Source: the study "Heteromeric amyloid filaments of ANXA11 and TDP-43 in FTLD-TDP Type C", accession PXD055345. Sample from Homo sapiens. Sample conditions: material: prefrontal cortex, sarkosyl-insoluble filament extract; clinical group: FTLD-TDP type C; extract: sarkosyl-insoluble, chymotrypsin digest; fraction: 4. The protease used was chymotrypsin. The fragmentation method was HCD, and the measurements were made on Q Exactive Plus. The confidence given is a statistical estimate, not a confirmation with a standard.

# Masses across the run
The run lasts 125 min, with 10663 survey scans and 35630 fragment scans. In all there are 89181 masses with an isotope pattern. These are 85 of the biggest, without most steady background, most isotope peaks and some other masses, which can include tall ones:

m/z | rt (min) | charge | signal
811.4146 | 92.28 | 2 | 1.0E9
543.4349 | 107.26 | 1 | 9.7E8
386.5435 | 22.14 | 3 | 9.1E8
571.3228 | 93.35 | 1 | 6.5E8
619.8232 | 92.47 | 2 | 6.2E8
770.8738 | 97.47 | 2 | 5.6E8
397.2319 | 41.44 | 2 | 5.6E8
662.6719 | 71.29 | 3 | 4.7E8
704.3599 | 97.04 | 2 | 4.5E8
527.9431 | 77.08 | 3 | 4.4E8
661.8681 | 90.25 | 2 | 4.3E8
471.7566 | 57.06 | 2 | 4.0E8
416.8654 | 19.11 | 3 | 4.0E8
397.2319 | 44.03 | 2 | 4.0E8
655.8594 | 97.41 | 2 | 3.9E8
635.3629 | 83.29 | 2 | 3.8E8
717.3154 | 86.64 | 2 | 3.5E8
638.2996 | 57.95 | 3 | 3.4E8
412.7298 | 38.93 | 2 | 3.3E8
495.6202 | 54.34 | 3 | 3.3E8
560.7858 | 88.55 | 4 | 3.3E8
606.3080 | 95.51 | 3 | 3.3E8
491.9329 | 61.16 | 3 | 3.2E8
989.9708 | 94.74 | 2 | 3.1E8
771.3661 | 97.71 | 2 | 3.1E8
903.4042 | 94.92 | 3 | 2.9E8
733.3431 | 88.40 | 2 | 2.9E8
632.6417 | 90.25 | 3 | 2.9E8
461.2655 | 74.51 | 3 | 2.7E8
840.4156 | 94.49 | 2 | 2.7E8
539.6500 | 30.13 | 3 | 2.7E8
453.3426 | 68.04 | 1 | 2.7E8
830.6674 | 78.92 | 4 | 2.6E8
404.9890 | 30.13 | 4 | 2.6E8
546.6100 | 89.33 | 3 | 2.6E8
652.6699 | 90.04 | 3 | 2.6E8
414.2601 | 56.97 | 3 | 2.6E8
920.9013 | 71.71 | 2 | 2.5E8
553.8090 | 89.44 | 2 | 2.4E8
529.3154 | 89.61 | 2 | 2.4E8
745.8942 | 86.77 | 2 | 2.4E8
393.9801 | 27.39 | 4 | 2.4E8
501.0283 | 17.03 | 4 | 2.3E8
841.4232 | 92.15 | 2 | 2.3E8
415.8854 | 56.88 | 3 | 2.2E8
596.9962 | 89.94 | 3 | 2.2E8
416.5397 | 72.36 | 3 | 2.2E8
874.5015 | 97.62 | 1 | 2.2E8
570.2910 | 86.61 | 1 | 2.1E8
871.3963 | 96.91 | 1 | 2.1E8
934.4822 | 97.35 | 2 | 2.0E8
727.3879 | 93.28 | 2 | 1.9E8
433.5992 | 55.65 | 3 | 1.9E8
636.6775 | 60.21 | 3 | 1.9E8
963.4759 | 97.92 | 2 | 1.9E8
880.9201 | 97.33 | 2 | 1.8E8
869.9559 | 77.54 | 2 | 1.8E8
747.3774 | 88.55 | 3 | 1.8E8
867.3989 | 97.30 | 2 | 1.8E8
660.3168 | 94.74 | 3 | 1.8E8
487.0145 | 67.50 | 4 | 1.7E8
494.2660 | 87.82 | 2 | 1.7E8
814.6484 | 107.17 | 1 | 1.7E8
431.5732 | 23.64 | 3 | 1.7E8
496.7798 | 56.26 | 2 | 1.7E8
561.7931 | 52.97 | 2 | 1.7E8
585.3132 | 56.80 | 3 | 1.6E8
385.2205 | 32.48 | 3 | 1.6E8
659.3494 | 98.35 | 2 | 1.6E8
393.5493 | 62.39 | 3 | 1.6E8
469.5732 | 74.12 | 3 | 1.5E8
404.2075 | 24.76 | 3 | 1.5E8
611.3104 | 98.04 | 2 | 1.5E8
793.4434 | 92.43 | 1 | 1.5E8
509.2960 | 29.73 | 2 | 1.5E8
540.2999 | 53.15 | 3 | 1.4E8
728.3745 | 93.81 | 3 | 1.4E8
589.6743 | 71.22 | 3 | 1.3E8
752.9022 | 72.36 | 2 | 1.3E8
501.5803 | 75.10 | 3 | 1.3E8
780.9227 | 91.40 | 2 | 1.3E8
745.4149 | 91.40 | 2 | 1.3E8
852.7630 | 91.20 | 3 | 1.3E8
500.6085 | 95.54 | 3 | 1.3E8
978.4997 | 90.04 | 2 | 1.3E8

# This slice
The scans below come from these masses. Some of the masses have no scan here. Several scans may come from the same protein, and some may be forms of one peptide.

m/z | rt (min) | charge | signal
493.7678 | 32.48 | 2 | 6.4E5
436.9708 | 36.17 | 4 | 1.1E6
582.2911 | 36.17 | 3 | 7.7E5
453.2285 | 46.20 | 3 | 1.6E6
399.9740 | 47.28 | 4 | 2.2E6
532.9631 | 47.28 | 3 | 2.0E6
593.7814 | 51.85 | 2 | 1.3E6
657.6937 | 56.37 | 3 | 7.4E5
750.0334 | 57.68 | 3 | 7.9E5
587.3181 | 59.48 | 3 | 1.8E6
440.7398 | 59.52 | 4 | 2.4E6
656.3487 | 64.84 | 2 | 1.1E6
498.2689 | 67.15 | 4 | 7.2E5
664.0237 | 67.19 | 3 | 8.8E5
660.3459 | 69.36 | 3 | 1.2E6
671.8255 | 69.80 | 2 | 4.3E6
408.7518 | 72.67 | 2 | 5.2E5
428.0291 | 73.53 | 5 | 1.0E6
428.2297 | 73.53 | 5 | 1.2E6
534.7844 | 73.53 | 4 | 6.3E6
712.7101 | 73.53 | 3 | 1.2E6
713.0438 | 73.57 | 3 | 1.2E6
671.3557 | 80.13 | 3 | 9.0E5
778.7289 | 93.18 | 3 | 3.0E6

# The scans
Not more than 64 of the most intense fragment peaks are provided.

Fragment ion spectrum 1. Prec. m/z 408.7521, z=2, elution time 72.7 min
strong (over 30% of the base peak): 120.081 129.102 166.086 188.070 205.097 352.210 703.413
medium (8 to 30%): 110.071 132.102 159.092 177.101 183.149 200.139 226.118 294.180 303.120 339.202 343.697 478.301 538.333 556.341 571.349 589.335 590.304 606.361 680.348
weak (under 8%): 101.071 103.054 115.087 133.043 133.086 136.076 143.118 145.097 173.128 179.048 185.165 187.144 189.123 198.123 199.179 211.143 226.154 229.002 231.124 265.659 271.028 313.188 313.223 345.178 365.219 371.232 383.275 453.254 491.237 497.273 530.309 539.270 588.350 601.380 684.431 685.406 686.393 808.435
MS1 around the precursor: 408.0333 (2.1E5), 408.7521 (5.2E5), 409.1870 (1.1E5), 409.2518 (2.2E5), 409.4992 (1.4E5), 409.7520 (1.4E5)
Possible identities: {"IPQLAKF": "99%"}
Assigned peaks:
101.071 → imm Q
120.081 → imm F
166.086 → y1
183.149 → a2
198.123 → int. PQ-CO
200.139 → int. AK
211.143 → b2
226.118 → int. PQ
294.180 → y2
313.188 → int. QLA
313.223 → int. LAK
339.202 → b3
343.697 → y6-NH3^2
352.210 → y6^2
365.219 → y3
478.301 → y4
538.333 → int. PQLAK
589.335 → y5-NH3
606.361 → y5
703.413 → y6

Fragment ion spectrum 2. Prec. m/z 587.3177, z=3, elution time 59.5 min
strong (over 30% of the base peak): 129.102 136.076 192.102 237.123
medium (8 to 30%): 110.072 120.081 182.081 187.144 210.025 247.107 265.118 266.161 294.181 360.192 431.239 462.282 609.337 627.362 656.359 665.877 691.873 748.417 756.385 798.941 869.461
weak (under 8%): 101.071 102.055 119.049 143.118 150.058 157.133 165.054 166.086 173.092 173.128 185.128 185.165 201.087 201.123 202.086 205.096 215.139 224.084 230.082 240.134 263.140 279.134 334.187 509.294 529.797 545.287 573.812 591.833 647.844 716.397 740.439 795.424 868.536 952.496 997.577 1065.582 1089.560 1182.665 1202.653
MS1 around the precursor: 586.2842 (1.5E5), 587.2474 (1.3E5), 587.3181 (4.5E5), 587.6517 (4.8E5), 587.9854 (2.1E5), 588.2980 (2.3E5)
Possible identities: {"YTIAEGQEKIPVHKF": "99%"}
Assigned peaks:
101.071 → imm Q
102.055 → imm E
110.072 → imm H
120.081 → imm F
136.076 → imm Y
157.133 → int. IA-CO
166.086 → y1
173.092 → int. AE-CO
185.128 → int. IA
187.144 → int. TI-CO
201.087 → int. AE
215.139 → int. TI
237.123 → a2
247.107 → b2-H2O
265.118 → b2
266.161 → int. HK
294.181 → y2
334.187 → int. PVH
360.192 → b3-H2O
431.239 → y3
462.282 → int. PVHK
591.833 → y10^2
627.362 → y5
647.844 → y11-NH3^2
656.359 → y11^2
691.873 → y12^2
740.439 → y6
748.417 → y13^2
798.941 → y14^2
868.536 → y7
997.577 → y8
1182.665 → y10

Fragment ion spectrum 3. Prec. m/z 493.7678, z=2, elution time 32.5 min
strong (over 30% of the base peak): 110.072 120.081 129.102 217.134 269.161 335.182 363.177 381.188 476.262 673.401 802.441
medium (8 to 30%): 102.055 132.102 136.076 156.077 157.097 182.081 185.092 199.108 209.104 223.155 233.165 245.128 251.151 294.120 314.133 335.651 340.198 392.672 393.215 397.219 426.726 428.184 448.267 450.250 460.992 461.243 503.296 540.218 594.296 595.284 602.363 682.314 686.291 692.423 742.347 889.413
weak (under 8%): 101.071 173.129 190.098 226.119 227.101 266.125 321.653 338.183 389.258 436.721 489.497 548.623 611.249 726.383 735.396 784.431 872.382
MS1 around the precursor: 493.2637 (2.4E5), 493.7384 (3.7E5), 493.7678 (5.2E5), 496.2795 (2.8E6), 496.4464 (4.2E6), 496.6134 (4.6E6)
Possible identities: {"SPEAVRNTL": "99%"}
Assigned peaks:
102.055 → imm E
132.102 → y1
157.097 → a2
185.092 → b2
314.133 → b3
393.215 → y7-NH3^2
450.250 → y8^2
503.296 → y4
602.363 → y5
673.401 → y6
784.431 → y7-H2O
802.441 → y7

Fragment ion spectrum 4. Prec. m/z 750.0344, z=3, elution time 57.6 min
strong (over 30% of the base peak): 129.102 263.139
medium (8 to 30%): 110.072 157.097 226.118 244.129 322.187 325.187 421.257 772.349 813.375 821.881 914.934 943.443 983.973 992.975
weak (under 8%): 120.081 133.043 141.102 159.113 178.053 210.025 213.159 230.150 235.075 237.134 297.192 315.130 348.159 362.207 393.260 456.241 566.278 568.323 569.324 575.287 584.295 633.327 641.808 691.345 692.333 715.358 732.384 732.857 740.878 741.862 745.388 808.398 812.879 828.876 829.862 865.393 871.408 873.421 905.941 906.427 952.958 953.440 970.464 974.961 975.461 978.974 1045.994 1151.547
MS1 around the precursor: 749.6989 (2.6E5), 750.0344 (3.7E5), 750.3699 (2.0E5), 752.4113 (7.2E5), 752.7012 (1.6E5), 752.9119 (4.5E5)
Possible identities: {"GVSVC[Carbamidomethyl]TVDGQRHSTGDTKVPF via the M+1 peak": "90%"}
Assigned peaks:
110.072 → imm H
120.081 → imm F
129.102 → a2
133.043 → imm C(cam)
157.097 → b2
226.118 → b3-H2O
230.150 → int. TK
244.129 → b3
263.139 → y2
325.187 → b4-H2O
362.207 → y3
692.333 → b13^2
715.358 → y13^2
745.388 → y7-H2O
828.876 → b16^2
943.443 → b18^2
952.958 → y17^2
983.973 → b19-H2O^2
992.975 → b19^2
1045.994 → y19^2

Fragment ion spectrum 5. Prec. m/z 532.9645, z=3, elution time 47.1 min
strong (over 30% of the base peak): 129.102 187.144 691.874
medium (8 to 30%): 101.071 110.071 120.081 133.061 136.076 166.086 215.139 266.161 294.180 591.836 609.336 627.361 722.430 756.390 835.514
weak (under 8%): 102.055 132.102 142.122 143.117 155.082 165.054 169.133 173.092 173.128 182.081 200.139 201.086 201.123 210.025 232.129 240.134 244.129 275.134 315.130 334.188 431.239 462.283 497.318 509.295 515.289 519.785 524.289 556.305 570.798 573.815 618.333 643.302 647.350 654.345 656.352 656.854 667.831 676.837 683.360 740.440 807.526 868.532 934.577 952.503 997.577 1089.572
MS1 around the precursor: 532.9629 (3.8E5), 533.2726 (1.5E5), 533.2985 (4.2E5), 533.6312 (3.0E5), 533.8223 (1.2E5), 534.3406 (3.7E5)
Compared with scan 2, the neutral mass is about 163.06 Da lighter. The peaks in common include scan 2's y3, y5, y6, y7, y8, y10^2, y11^2 and y12^2.
Possible identities: {"TIAEGQEKIPVHKF": "99%"}
Assigned peaks:
101.071 → imm Q
102.055 → imm E
110.071 → imm H
120.081 → imm F
166.086 → y1
173.092 → int. AE-CO
187.144 → a2
201.086 → int. AE
215.139 → b2
266.161 → int. HK
294.180 → y2
315.130 → int. EGQ
334.188 → int. PVH
431.239 → y3
462.283 → int. PVHK
591.836 → y10^2
627.361 → y5
647.350 → y11-H2O^2
656.352 → y11^2
656.854 → y11^2+i
683.360 → y12-NH3^2
691.874 → y12^2
740.440 → y6
868.532 → y7
952.503 → b9-H2O
997.577 → y8

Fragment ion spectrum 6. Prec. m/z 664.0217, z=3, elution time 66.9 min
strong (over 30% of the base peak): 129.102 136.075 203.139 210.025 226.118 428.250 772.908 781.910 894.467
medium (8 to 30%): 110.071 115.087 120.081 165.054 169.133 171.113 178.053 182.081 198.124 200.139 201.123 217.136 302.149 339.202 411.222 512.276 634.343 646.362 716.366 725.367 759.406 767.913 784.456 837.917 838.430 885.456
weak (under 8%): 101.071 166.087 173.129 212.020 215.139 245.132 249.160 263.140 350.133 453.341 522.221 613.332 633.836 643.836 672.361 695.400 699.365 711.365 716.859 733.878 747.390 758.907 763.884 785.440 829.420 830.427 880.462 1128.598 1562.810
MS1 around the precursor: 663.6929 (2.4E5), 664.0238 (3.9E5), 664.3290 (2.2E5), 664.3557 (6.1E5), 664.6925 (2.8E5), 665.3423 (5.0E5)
Possible identities: {"ESAKKQSGGKVADYIPQLA": "90%"}
Assigned peaks:
101.071 → imm Q
136.075 → imm Y
203.139 → y2
339.202 → int. IPQ
350.133 → int. ADY
411.222 → y4-NH3
428.250 → y4
643.836 → b13^2
672.361 → b6
716.366 → b14-H2O^2
716.859 → b14-NH3^2
725.367 → b14^2
759.406 → b7
772.908 → b15-H2O^2
781.910 → b15^2
830.427 → b16^2
885.456 → b17-H2O^2
894.467 → b17^2
1562.810 → b15

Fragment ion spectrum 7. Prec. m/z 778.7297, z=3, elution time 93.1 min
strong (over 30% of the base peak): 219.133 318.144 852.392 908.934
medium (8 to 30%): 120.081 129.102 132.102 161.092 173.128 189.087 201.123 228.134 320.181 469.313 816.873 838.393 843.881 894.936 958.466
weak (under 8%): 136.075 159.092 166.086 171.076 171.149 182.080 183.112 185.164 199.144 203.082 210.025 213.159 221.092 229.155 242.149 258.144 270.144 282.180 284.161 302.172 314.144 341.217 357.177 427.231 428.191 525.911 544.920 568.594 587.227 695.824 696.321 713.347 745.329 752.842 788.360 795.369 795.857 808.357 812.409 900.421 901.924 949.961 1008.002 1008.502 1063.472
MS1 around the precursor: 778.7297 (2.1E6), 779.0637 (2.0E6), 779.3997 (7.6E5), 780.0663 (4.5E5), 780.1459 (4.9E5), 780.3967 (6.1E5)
Possible identities: {"LNEDDKPHNPMVNAGAIVVTSL": "99%"}
Assigned peaks:
132.102 → y1
161.092 → int. TS-CO
171.076 → int. TS-H2O
171.149 → int. VV-CO
185.164 → int. IV-CO
189.087 → int. TS
199.144 → int. VV
201.123 → y2-H2O
213.159 → int. IV
219.133 → y2
228.134 → b2
242.149 → int. GAI
302.172 → y3-H2O
314.144 → int. NAGA
320.181 → y3
341.217 → int. GAIV
357.177 → b3
587.227 → b5
695.824 → b12^2
696.321 → b12^2+i
752.842 → b13^2
788.360 → b14^2
808.357 → b15-NH3^2
816.873 → b15^2
843.881 → b16-NH3^2
852.392 → b16^2
900.421 → b17-NH3^2
908.934 → b17^2
949.961 → b18-NH3^2
958.466 → b18^2
1008.002 → b19^2
1008.502 → b19^2+i
1063.472 → b9

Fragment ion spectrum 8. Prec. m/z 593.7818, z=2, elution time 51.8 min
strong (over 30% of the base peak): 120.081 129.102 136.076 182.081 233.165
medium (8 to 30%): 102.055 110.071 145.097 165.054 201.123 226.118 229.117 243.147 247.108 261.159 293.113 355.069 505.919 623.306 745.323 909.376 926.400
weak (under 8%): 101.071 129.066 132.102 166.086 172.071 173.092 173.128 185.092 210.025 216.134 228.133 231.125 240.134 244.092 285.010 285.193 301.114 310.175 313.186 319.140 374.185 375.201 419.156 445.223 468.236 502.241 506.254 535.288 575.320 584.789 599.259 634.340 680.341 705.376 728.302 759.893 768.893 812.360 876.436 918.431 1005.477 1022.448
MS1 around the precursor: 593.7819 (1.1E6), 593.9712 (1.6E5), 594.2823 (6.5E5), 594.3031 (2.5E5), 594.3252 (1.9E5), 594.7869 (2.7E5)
Possible identities: {"FLNKMAGNEY": "99%"}
Assigned peaks:
101.071 → int. AG-CO
102.055 → imm E
120.081 → imm F
129.066 → int. AG
136.076 → imm Y
172.071 → int. GN
182.081 → y1
228.133 → int. LN
233.165 → a2
243.147 → b2-H2O
244.092 → int. NE
261.159 → b2
293.113 → y2-H2O
301.114 → int. GNE
374.185 → int. NKM
375.201 → b3
445.223 → int. NKMA
634.340 → b5
705.376 → b6
812.360 → y7
876.436 → b8
909.376 → y8-NH3
926.400 → y8
1005.477 → b9
1022.448 → y9-NH3

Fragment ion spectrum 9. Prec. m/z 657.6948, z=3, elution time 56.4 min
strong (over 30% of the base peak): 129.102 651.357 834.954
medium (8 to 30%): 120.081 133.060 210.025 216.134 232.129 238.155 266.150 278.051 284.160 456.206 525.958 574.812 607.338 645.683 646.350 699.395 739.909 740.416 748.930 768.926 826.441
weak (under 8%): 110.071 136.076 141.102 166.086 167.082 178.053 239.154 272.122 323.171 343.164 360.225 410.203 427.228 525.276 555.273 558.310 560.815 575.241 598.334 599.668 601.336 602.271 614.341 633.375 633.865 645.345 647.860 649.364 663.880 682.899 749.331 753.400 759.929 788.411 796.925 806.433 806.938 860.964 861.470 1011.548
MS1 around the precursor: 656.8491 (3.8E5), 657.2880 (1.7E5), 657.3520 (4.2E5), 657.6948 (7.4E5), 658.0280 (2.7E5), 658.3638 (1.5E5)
Possible identities: unassigned

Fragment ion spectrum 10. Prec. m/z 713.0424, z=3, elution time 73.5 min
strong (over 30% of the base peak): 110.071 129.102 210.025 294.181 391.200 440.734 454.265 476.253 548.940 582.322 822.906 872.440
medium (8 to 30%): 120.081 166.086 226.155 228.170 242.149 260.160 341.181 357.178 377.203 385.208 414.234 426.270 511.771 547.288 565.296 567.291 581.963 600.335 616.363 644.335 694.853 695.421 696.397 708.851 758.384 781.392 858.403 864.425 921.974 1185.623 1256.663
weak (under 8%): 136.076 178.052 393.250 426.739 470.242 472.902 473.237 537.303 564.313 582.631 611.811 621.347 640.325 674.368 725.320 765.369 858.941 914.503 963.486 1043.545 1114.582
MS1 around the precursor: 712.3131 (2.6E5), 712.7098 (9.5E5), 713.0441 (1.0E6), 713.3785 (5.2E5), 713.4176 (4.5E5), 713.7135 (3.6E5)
Possible identities: {"DSRTALHVAAAEGHVEVVKF via the M+1 peak": "99%"}
Assigned peaks:
110.071 → imm H
120.081 → imm F
166.086 → y1
228.170 → int. VK
242.149 → int. VAA
294.181 → y2
391.200 → b7^2
393.250 → y3
440.734 → b8^2
476.253 → b9^2
511.771 → b10^2
547.288 → b11^2
611.811 → b12^2
640.325 → b13^2
644.335 → b6
674.368 → y19^3
708.851 → b14^2
758.384 → b15^2
781.392 → b7
822.906 → b16^2
872.440 → b17^2
914.503 → y8
921.974 → b18^2
1043.545 → y9
1114.582 → y10
1185.623 → y11
1256.663 → y12

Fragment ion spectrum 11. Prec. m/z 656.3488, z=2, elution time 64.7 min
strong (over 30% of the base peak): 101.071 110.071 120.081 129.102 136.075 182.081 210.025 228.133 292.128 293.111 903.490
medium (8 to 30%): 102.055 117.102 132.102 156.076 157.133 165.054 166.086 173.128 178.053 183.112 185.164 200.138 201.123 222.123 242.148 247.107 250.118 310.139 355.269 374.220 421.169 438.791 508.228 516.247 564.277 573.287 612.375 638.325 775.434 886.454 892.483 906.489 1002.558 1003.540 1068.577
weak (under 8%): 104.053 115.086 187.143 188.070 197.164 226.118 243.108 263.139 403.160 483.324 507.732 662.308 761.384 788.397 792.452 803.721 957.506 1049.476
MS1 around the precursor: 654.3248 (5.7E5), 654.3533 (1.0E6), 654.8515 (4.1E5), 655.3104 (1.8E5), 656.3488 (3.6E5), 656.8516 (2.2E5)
Possible identities: {"KILQEYQVQY": "99%"}
Assigned peaks:
101.071 → imm Q
102.055 → imm E
136.075 → imm Y
182.081 → y1
292.128 → y2-H2O
293.111 → y2-NH3
310.139 → y2
355.269 → b3
403.160 → int. QEY-H2O
421.169 → int. QEY
483.324 → b4
612.375 → b5
775.434 → b6
903.490 → b7
1002.558 → b8

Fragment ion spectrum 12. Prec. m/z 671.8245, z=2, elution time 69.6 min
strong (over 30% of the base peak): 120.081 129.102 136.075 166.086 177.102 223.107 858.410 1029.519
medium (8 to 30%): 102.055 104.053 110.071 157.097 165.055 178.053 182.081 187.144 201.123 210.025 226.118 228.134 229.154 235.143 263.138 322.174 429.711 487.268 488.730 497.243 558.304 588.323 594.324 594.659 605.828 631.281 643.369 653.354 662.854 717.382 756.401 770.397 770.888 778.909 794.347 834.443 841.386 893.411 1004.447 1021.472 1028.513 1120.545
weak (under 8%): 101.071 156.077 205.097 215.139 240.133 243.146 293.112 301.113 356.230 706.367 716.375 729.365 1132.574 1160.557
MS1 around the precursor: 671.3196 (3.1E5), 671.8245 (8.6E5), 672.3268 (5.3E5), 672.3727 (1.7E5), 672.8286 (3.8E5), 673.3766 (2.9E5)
Possible identities: {"LNKMAGNEYVGF": "99%"}
Assigned peaks:
102.055 → imm E
104.053 → imm M
120.081 → imm F
129.102 → int. VG-CO
136.075 → imm Y
157.097 → int. VG
166.086 → y1
205.097 → y2-H2O
223.107 → y2
228.134 → b2
235.143 → int. YV-CO
243.146 → int. NK
263.138 → int. YV
293.112 → int. EY
301.113 → int. GNE
322.174 → y3
356.230 → b3
429.711 → b8^2
487.268 → b4
558.304 → b5
729.365 → b7
841.386 → b8-NH3
858.410 → b8
1004.447 → b9-NH3
1021.472 → b9
1120.545 → b10

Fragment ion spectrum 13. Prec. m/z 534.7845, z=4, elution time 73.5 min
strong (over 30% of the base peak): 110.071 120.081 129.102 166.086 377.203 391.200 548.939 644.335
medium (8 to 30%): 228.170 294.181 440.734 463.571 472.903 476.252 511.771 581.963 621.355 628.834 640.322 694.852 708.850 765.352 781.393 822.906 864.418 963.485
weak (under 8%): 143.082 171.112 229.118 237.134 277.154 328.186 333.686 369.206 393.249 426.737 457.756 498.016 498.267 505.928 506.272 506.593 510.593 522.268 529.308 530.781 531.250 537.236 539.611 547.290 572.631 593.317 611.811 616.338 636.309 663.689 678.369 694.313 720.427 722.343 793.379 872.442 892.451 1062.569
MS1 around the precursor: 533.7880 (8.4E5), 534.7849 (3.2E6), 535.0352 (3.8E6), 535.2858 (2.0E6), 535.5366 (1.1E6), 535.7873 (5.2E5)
Possible identities: {"DSRTALHVAAAEGHVEVVKF": "99%"}
Assigned peaks:
110.071 → imm H
120.081 → imm F
143.082 → int. AA
166.086 → y1
171.112 → int. VA
228.170 → int. VK
229.118 → int. VE
237.134 → int. HV
277.154 → y2-NH3
294.181 → y2
328.186 → int. VEV
391.200 → b7^2
393.249 → y3
440.734 → b8^2
457.756 → y8^2
472.903 → b14^3
476.252 → b9^2
498.267 → y14^3
505.928 → b15^3
511.771 → b10^2
531.250 → b5
547.290 → b11^2
548.939 → b16^3
581.963 → b17^3
593.317 → y11^2
611.811 → b12^2
616.338 → a6
621.355 → y5
628.834 → y12^2
640.322 → b13^2
644.335 → b6
678.369 → y13^2
708.850 → b14^2
720.427 → y6
781.393 → b7
822.906 → b16^2
872.442 → b17^2

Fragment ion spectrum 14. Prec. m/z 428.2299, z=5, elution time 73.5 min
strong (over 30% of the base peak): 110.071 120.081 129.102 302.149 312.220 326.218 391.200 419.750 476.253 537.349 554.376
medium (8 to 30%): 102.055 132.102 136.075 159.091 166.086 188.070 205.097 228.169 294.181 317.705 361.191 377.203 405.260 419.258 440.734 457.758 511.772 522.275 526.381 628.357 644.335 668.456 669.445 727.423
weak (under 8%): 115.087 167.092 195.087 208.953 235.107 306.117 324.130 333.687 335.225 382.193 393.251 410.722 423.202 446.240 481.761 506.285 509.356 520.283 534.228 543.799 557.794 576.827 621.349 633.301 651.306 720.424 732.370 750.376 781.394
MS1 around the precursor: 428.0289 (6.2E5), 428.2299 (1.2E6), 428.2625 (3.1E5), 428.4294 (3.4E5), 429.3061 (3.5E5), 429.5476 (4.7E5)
Possible identities: {"DSRTALHVAAAEGHVEVVKF via the M+1 peak": "99%"}
Assigned peaks:
102.055 → imm E
110.071 → imm H
120.081 → imm F
166.086 → y1
167.092 → y1+i
294.181 → y2
306.117 → int. EGH-H2O
324.130 → int. EGH
382.193 → b7-H2O^2
391.200 → b7^2
393.251 → y3
440.734 → b8^2
457.758 → y8^2
476.253 → b9^2
511.772 → b10^2
522.275 → y9^2
557.794 → y10^2
644.335 → b6
720.424 → y6
781.394 → b7

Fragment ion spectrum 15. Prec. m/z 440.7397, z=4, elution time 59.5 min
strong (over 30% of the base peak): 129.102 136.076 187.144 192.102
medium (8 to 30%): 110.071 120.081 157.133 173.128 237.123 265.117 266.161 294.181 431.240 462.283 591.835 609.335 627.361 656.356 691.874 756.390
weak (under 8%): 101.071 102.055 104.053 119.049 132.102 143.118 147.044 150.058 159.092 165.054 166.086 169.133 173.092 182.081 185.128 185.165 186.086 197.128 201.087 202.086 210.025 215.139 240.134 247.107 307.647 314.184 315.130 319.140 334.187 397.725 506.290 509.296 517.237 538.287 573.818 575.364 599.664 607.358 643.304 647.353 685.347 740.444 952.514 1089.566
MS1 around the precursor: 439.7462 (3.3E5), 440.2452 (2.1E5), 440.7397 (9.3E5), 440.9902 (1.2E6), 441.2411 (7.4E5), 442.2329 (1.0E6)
The same neutral mass as scan 2, in a different charge state and at about the same time. Recurring here: that scan's y1, y2, y3, y5, y6, y10^2, y11^2 and y12^2.
Possible identities: {"YTIAEGQEKIPVHKF": "99%"}
Assigned peaks:
101.071 → imm Q
102.055 → imm E
110.071 → imm H
120.081 → imm F
136.076 → imm Y
157.133 → int. IA-CO
166.086 → y1
169.133 → int. PV-CO
173.092 → int. AE-CO
185.128 → int. IA
186.086 → int. GQ
187.144 → int. TI-CO
197.128 → int. PV
201.087 → int. AE
215.139 → int. TI
237.123 → a2
247.107 → b2-H2O
265.117 → b2
266.161 → int. HK
294.181 → y2
314.184 → y5^2
315.130 → int. EGQ
334.187 → int. PVH
431.240 → y3
462.283 → int. PVHK
591.835 → y10^2
627.361 → y5
647.353 → y11-H2O^2
656.356 → y11^2
691.874 → y12^2
740.444 → y6

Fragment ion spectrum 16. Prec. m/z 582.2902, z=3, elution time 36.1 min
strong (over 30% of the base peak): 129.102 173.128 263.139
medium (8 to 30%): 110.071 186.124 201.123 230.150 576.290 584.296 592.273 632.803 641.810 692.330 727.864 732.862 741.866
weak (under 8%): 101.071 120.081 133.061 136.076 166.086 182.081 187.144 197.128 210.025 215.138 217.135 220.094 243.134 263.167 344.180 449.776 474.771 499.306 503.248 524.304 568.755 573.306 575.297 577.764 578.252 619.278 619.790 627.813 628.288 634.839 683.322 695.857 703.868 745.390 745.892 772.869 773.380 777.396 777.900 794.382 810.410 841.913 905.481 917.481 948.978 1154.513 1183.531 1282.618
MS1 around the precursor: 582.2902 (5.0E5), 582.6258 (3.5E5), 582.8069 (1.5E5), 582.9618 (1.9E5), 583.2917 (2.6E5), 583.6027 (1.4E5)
Possible identities: {"TVDGQRHSTGDTKVPF": "90%"}
Assigned peaks:
101.071 → imm Q
110.071 → imm H
120.081 → imm F
166.086 → y1
173.128 → a2
197.128 → int. VP
201.123 → b2
230.150 → int. TK
263.139 → y2
568.755 → b11-H2O^2
576.290 → prec-H2O^3
577.764 → b11^2
619.278 → b12-H2O^2
628.288 → b12^2
683.322 → b13-H2O^2
692.330 → b13^2
732.862 → b14-H2O^2
741.866 → b14^2
745.390 → y7-H2O
772.869 → y14^2
794.382 → b7
1154.513 → b11

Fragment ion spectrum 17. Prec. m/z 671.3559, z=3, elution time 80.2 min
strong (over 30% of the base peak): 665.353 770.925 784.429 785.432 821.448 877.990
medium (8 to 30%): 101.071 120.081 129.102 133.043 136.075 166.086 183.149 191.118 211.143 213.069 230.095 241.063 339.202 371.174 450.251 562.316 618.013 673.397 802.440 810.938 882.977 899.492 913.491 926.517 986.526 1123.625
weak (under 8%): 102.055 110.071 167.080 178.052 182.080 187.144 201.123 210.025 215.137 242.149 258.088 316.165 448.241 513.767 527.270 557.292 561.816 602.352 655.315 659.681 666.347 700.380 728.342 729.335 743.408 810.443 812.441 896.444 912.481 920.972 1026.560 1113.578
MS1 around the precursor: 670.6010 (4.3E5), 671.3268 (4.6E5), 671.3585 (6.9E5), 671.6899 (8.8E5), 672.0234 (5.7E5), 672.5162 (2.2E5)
Compared with scan 3, this peptide measures about 1025.52 Da heavier. The peaks in common include scan 3's y6, y7 and y8^2.
Possible identities: {"C[Carbamidomethyl]PITGERVLSPEAVRNTL": "99%"}
Assigned peaks:
102.055 → imm E
133.043 → a1
183.149 → int. PI-CO
201.123 → int. LS
211.143 → int. PI
215.137 → y2-H2O
230.095 → a2
258.088 → b2
371.174 → b3
450.251 → y8^2
513.767 → b9^2
557.292 → b10^2
618.013 → y17^3
665.353 → prec-H2O^3
673.397 → y6
770.925 → y14^2
784.429 → y7-H2O
802.440 → y7
812.441 → y15-H2O^2
821.448 → y15^2
877.990 → y16^2
899.492 → y8
926.517 → y17^2
986.526 → y9
1113.578 → b10

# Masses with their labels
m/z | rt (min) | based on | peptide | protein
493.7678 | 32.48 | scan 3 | SPEAVRNTL | GLS
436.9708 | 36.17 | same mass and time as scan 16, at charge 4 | TVDGQRHSTGDTKVPF | GLS
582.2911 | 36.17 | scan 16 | TVDGQRHSTGDTKVPF | GLS
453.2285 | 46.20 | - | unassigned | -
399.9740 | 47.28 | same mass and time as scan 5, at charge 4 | TIAEGQEKIPVHKF | GLS
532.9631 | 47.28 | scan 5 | TIAEGQEKIPVHKF | GLS
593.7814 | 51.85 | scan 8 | FLNKMAGNEY | GLS
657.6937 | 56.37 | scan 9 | unassigned | -
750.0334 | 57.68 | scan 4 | GVSVC[Carbamidomethyl]TVDGQRHSTGDTKVPF via the M+1 peak | GLS
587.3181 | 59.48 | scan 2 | YTIAEGQEKIPVHKF | GLS
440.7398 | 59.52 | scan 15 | YTIAEGQEKIPVHKF | GLS
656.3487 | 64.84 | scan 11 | KILQEYQVQY | GLS
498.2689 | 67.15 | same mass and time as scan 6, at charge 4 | ESAKKQSGGKVADYIPQLA | GLS
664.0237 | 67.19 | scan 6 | ESAKKQSGGKVADYIPQLA | GLS
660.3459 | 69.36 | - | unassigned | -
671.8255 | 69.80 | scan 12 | LNKMAGNEYVGF | GLS
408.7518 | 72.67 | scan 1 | IPQLAKF | GLS
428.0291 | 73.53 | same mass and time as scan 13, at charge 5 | DSRTALHVAAAEGHVEVVKF | GLS
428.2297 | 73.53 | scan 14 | DSRTALHVAAAEGHVEVVKF via the M+1 peak | GLS
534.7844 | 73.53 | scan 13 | DSRTALHVAAAEGHVEVVKF | GLS
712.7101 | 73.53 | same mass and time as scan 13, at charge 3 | DSRTALHVAAAEGHVEVVKF | GLS
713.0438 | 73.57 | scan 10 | DSRTALHVAAAEGHVEVVKF via the M+1 peak | GLS
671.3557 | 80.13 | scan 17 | C[Carbamidomethyl]PITGERVLSPEAVRNTL | GLS
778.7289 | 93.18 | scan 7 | LNEDDKPHNPMVNAGAIVVTSL | GLS

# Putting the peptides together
- Scans 1, 2, 3, 4, 5, 6, 7, 8, 10, 11, 12, 13, 14, 15, 16 and 17: 13 peptides of Glutaminase kidney isoform, mitochondrial (GLS, O94925). These scans cover residues 145-159, 236-256, 262-282, 323-344, 361-373, 440-457, 585-604 and 637-646 of its 669 residues.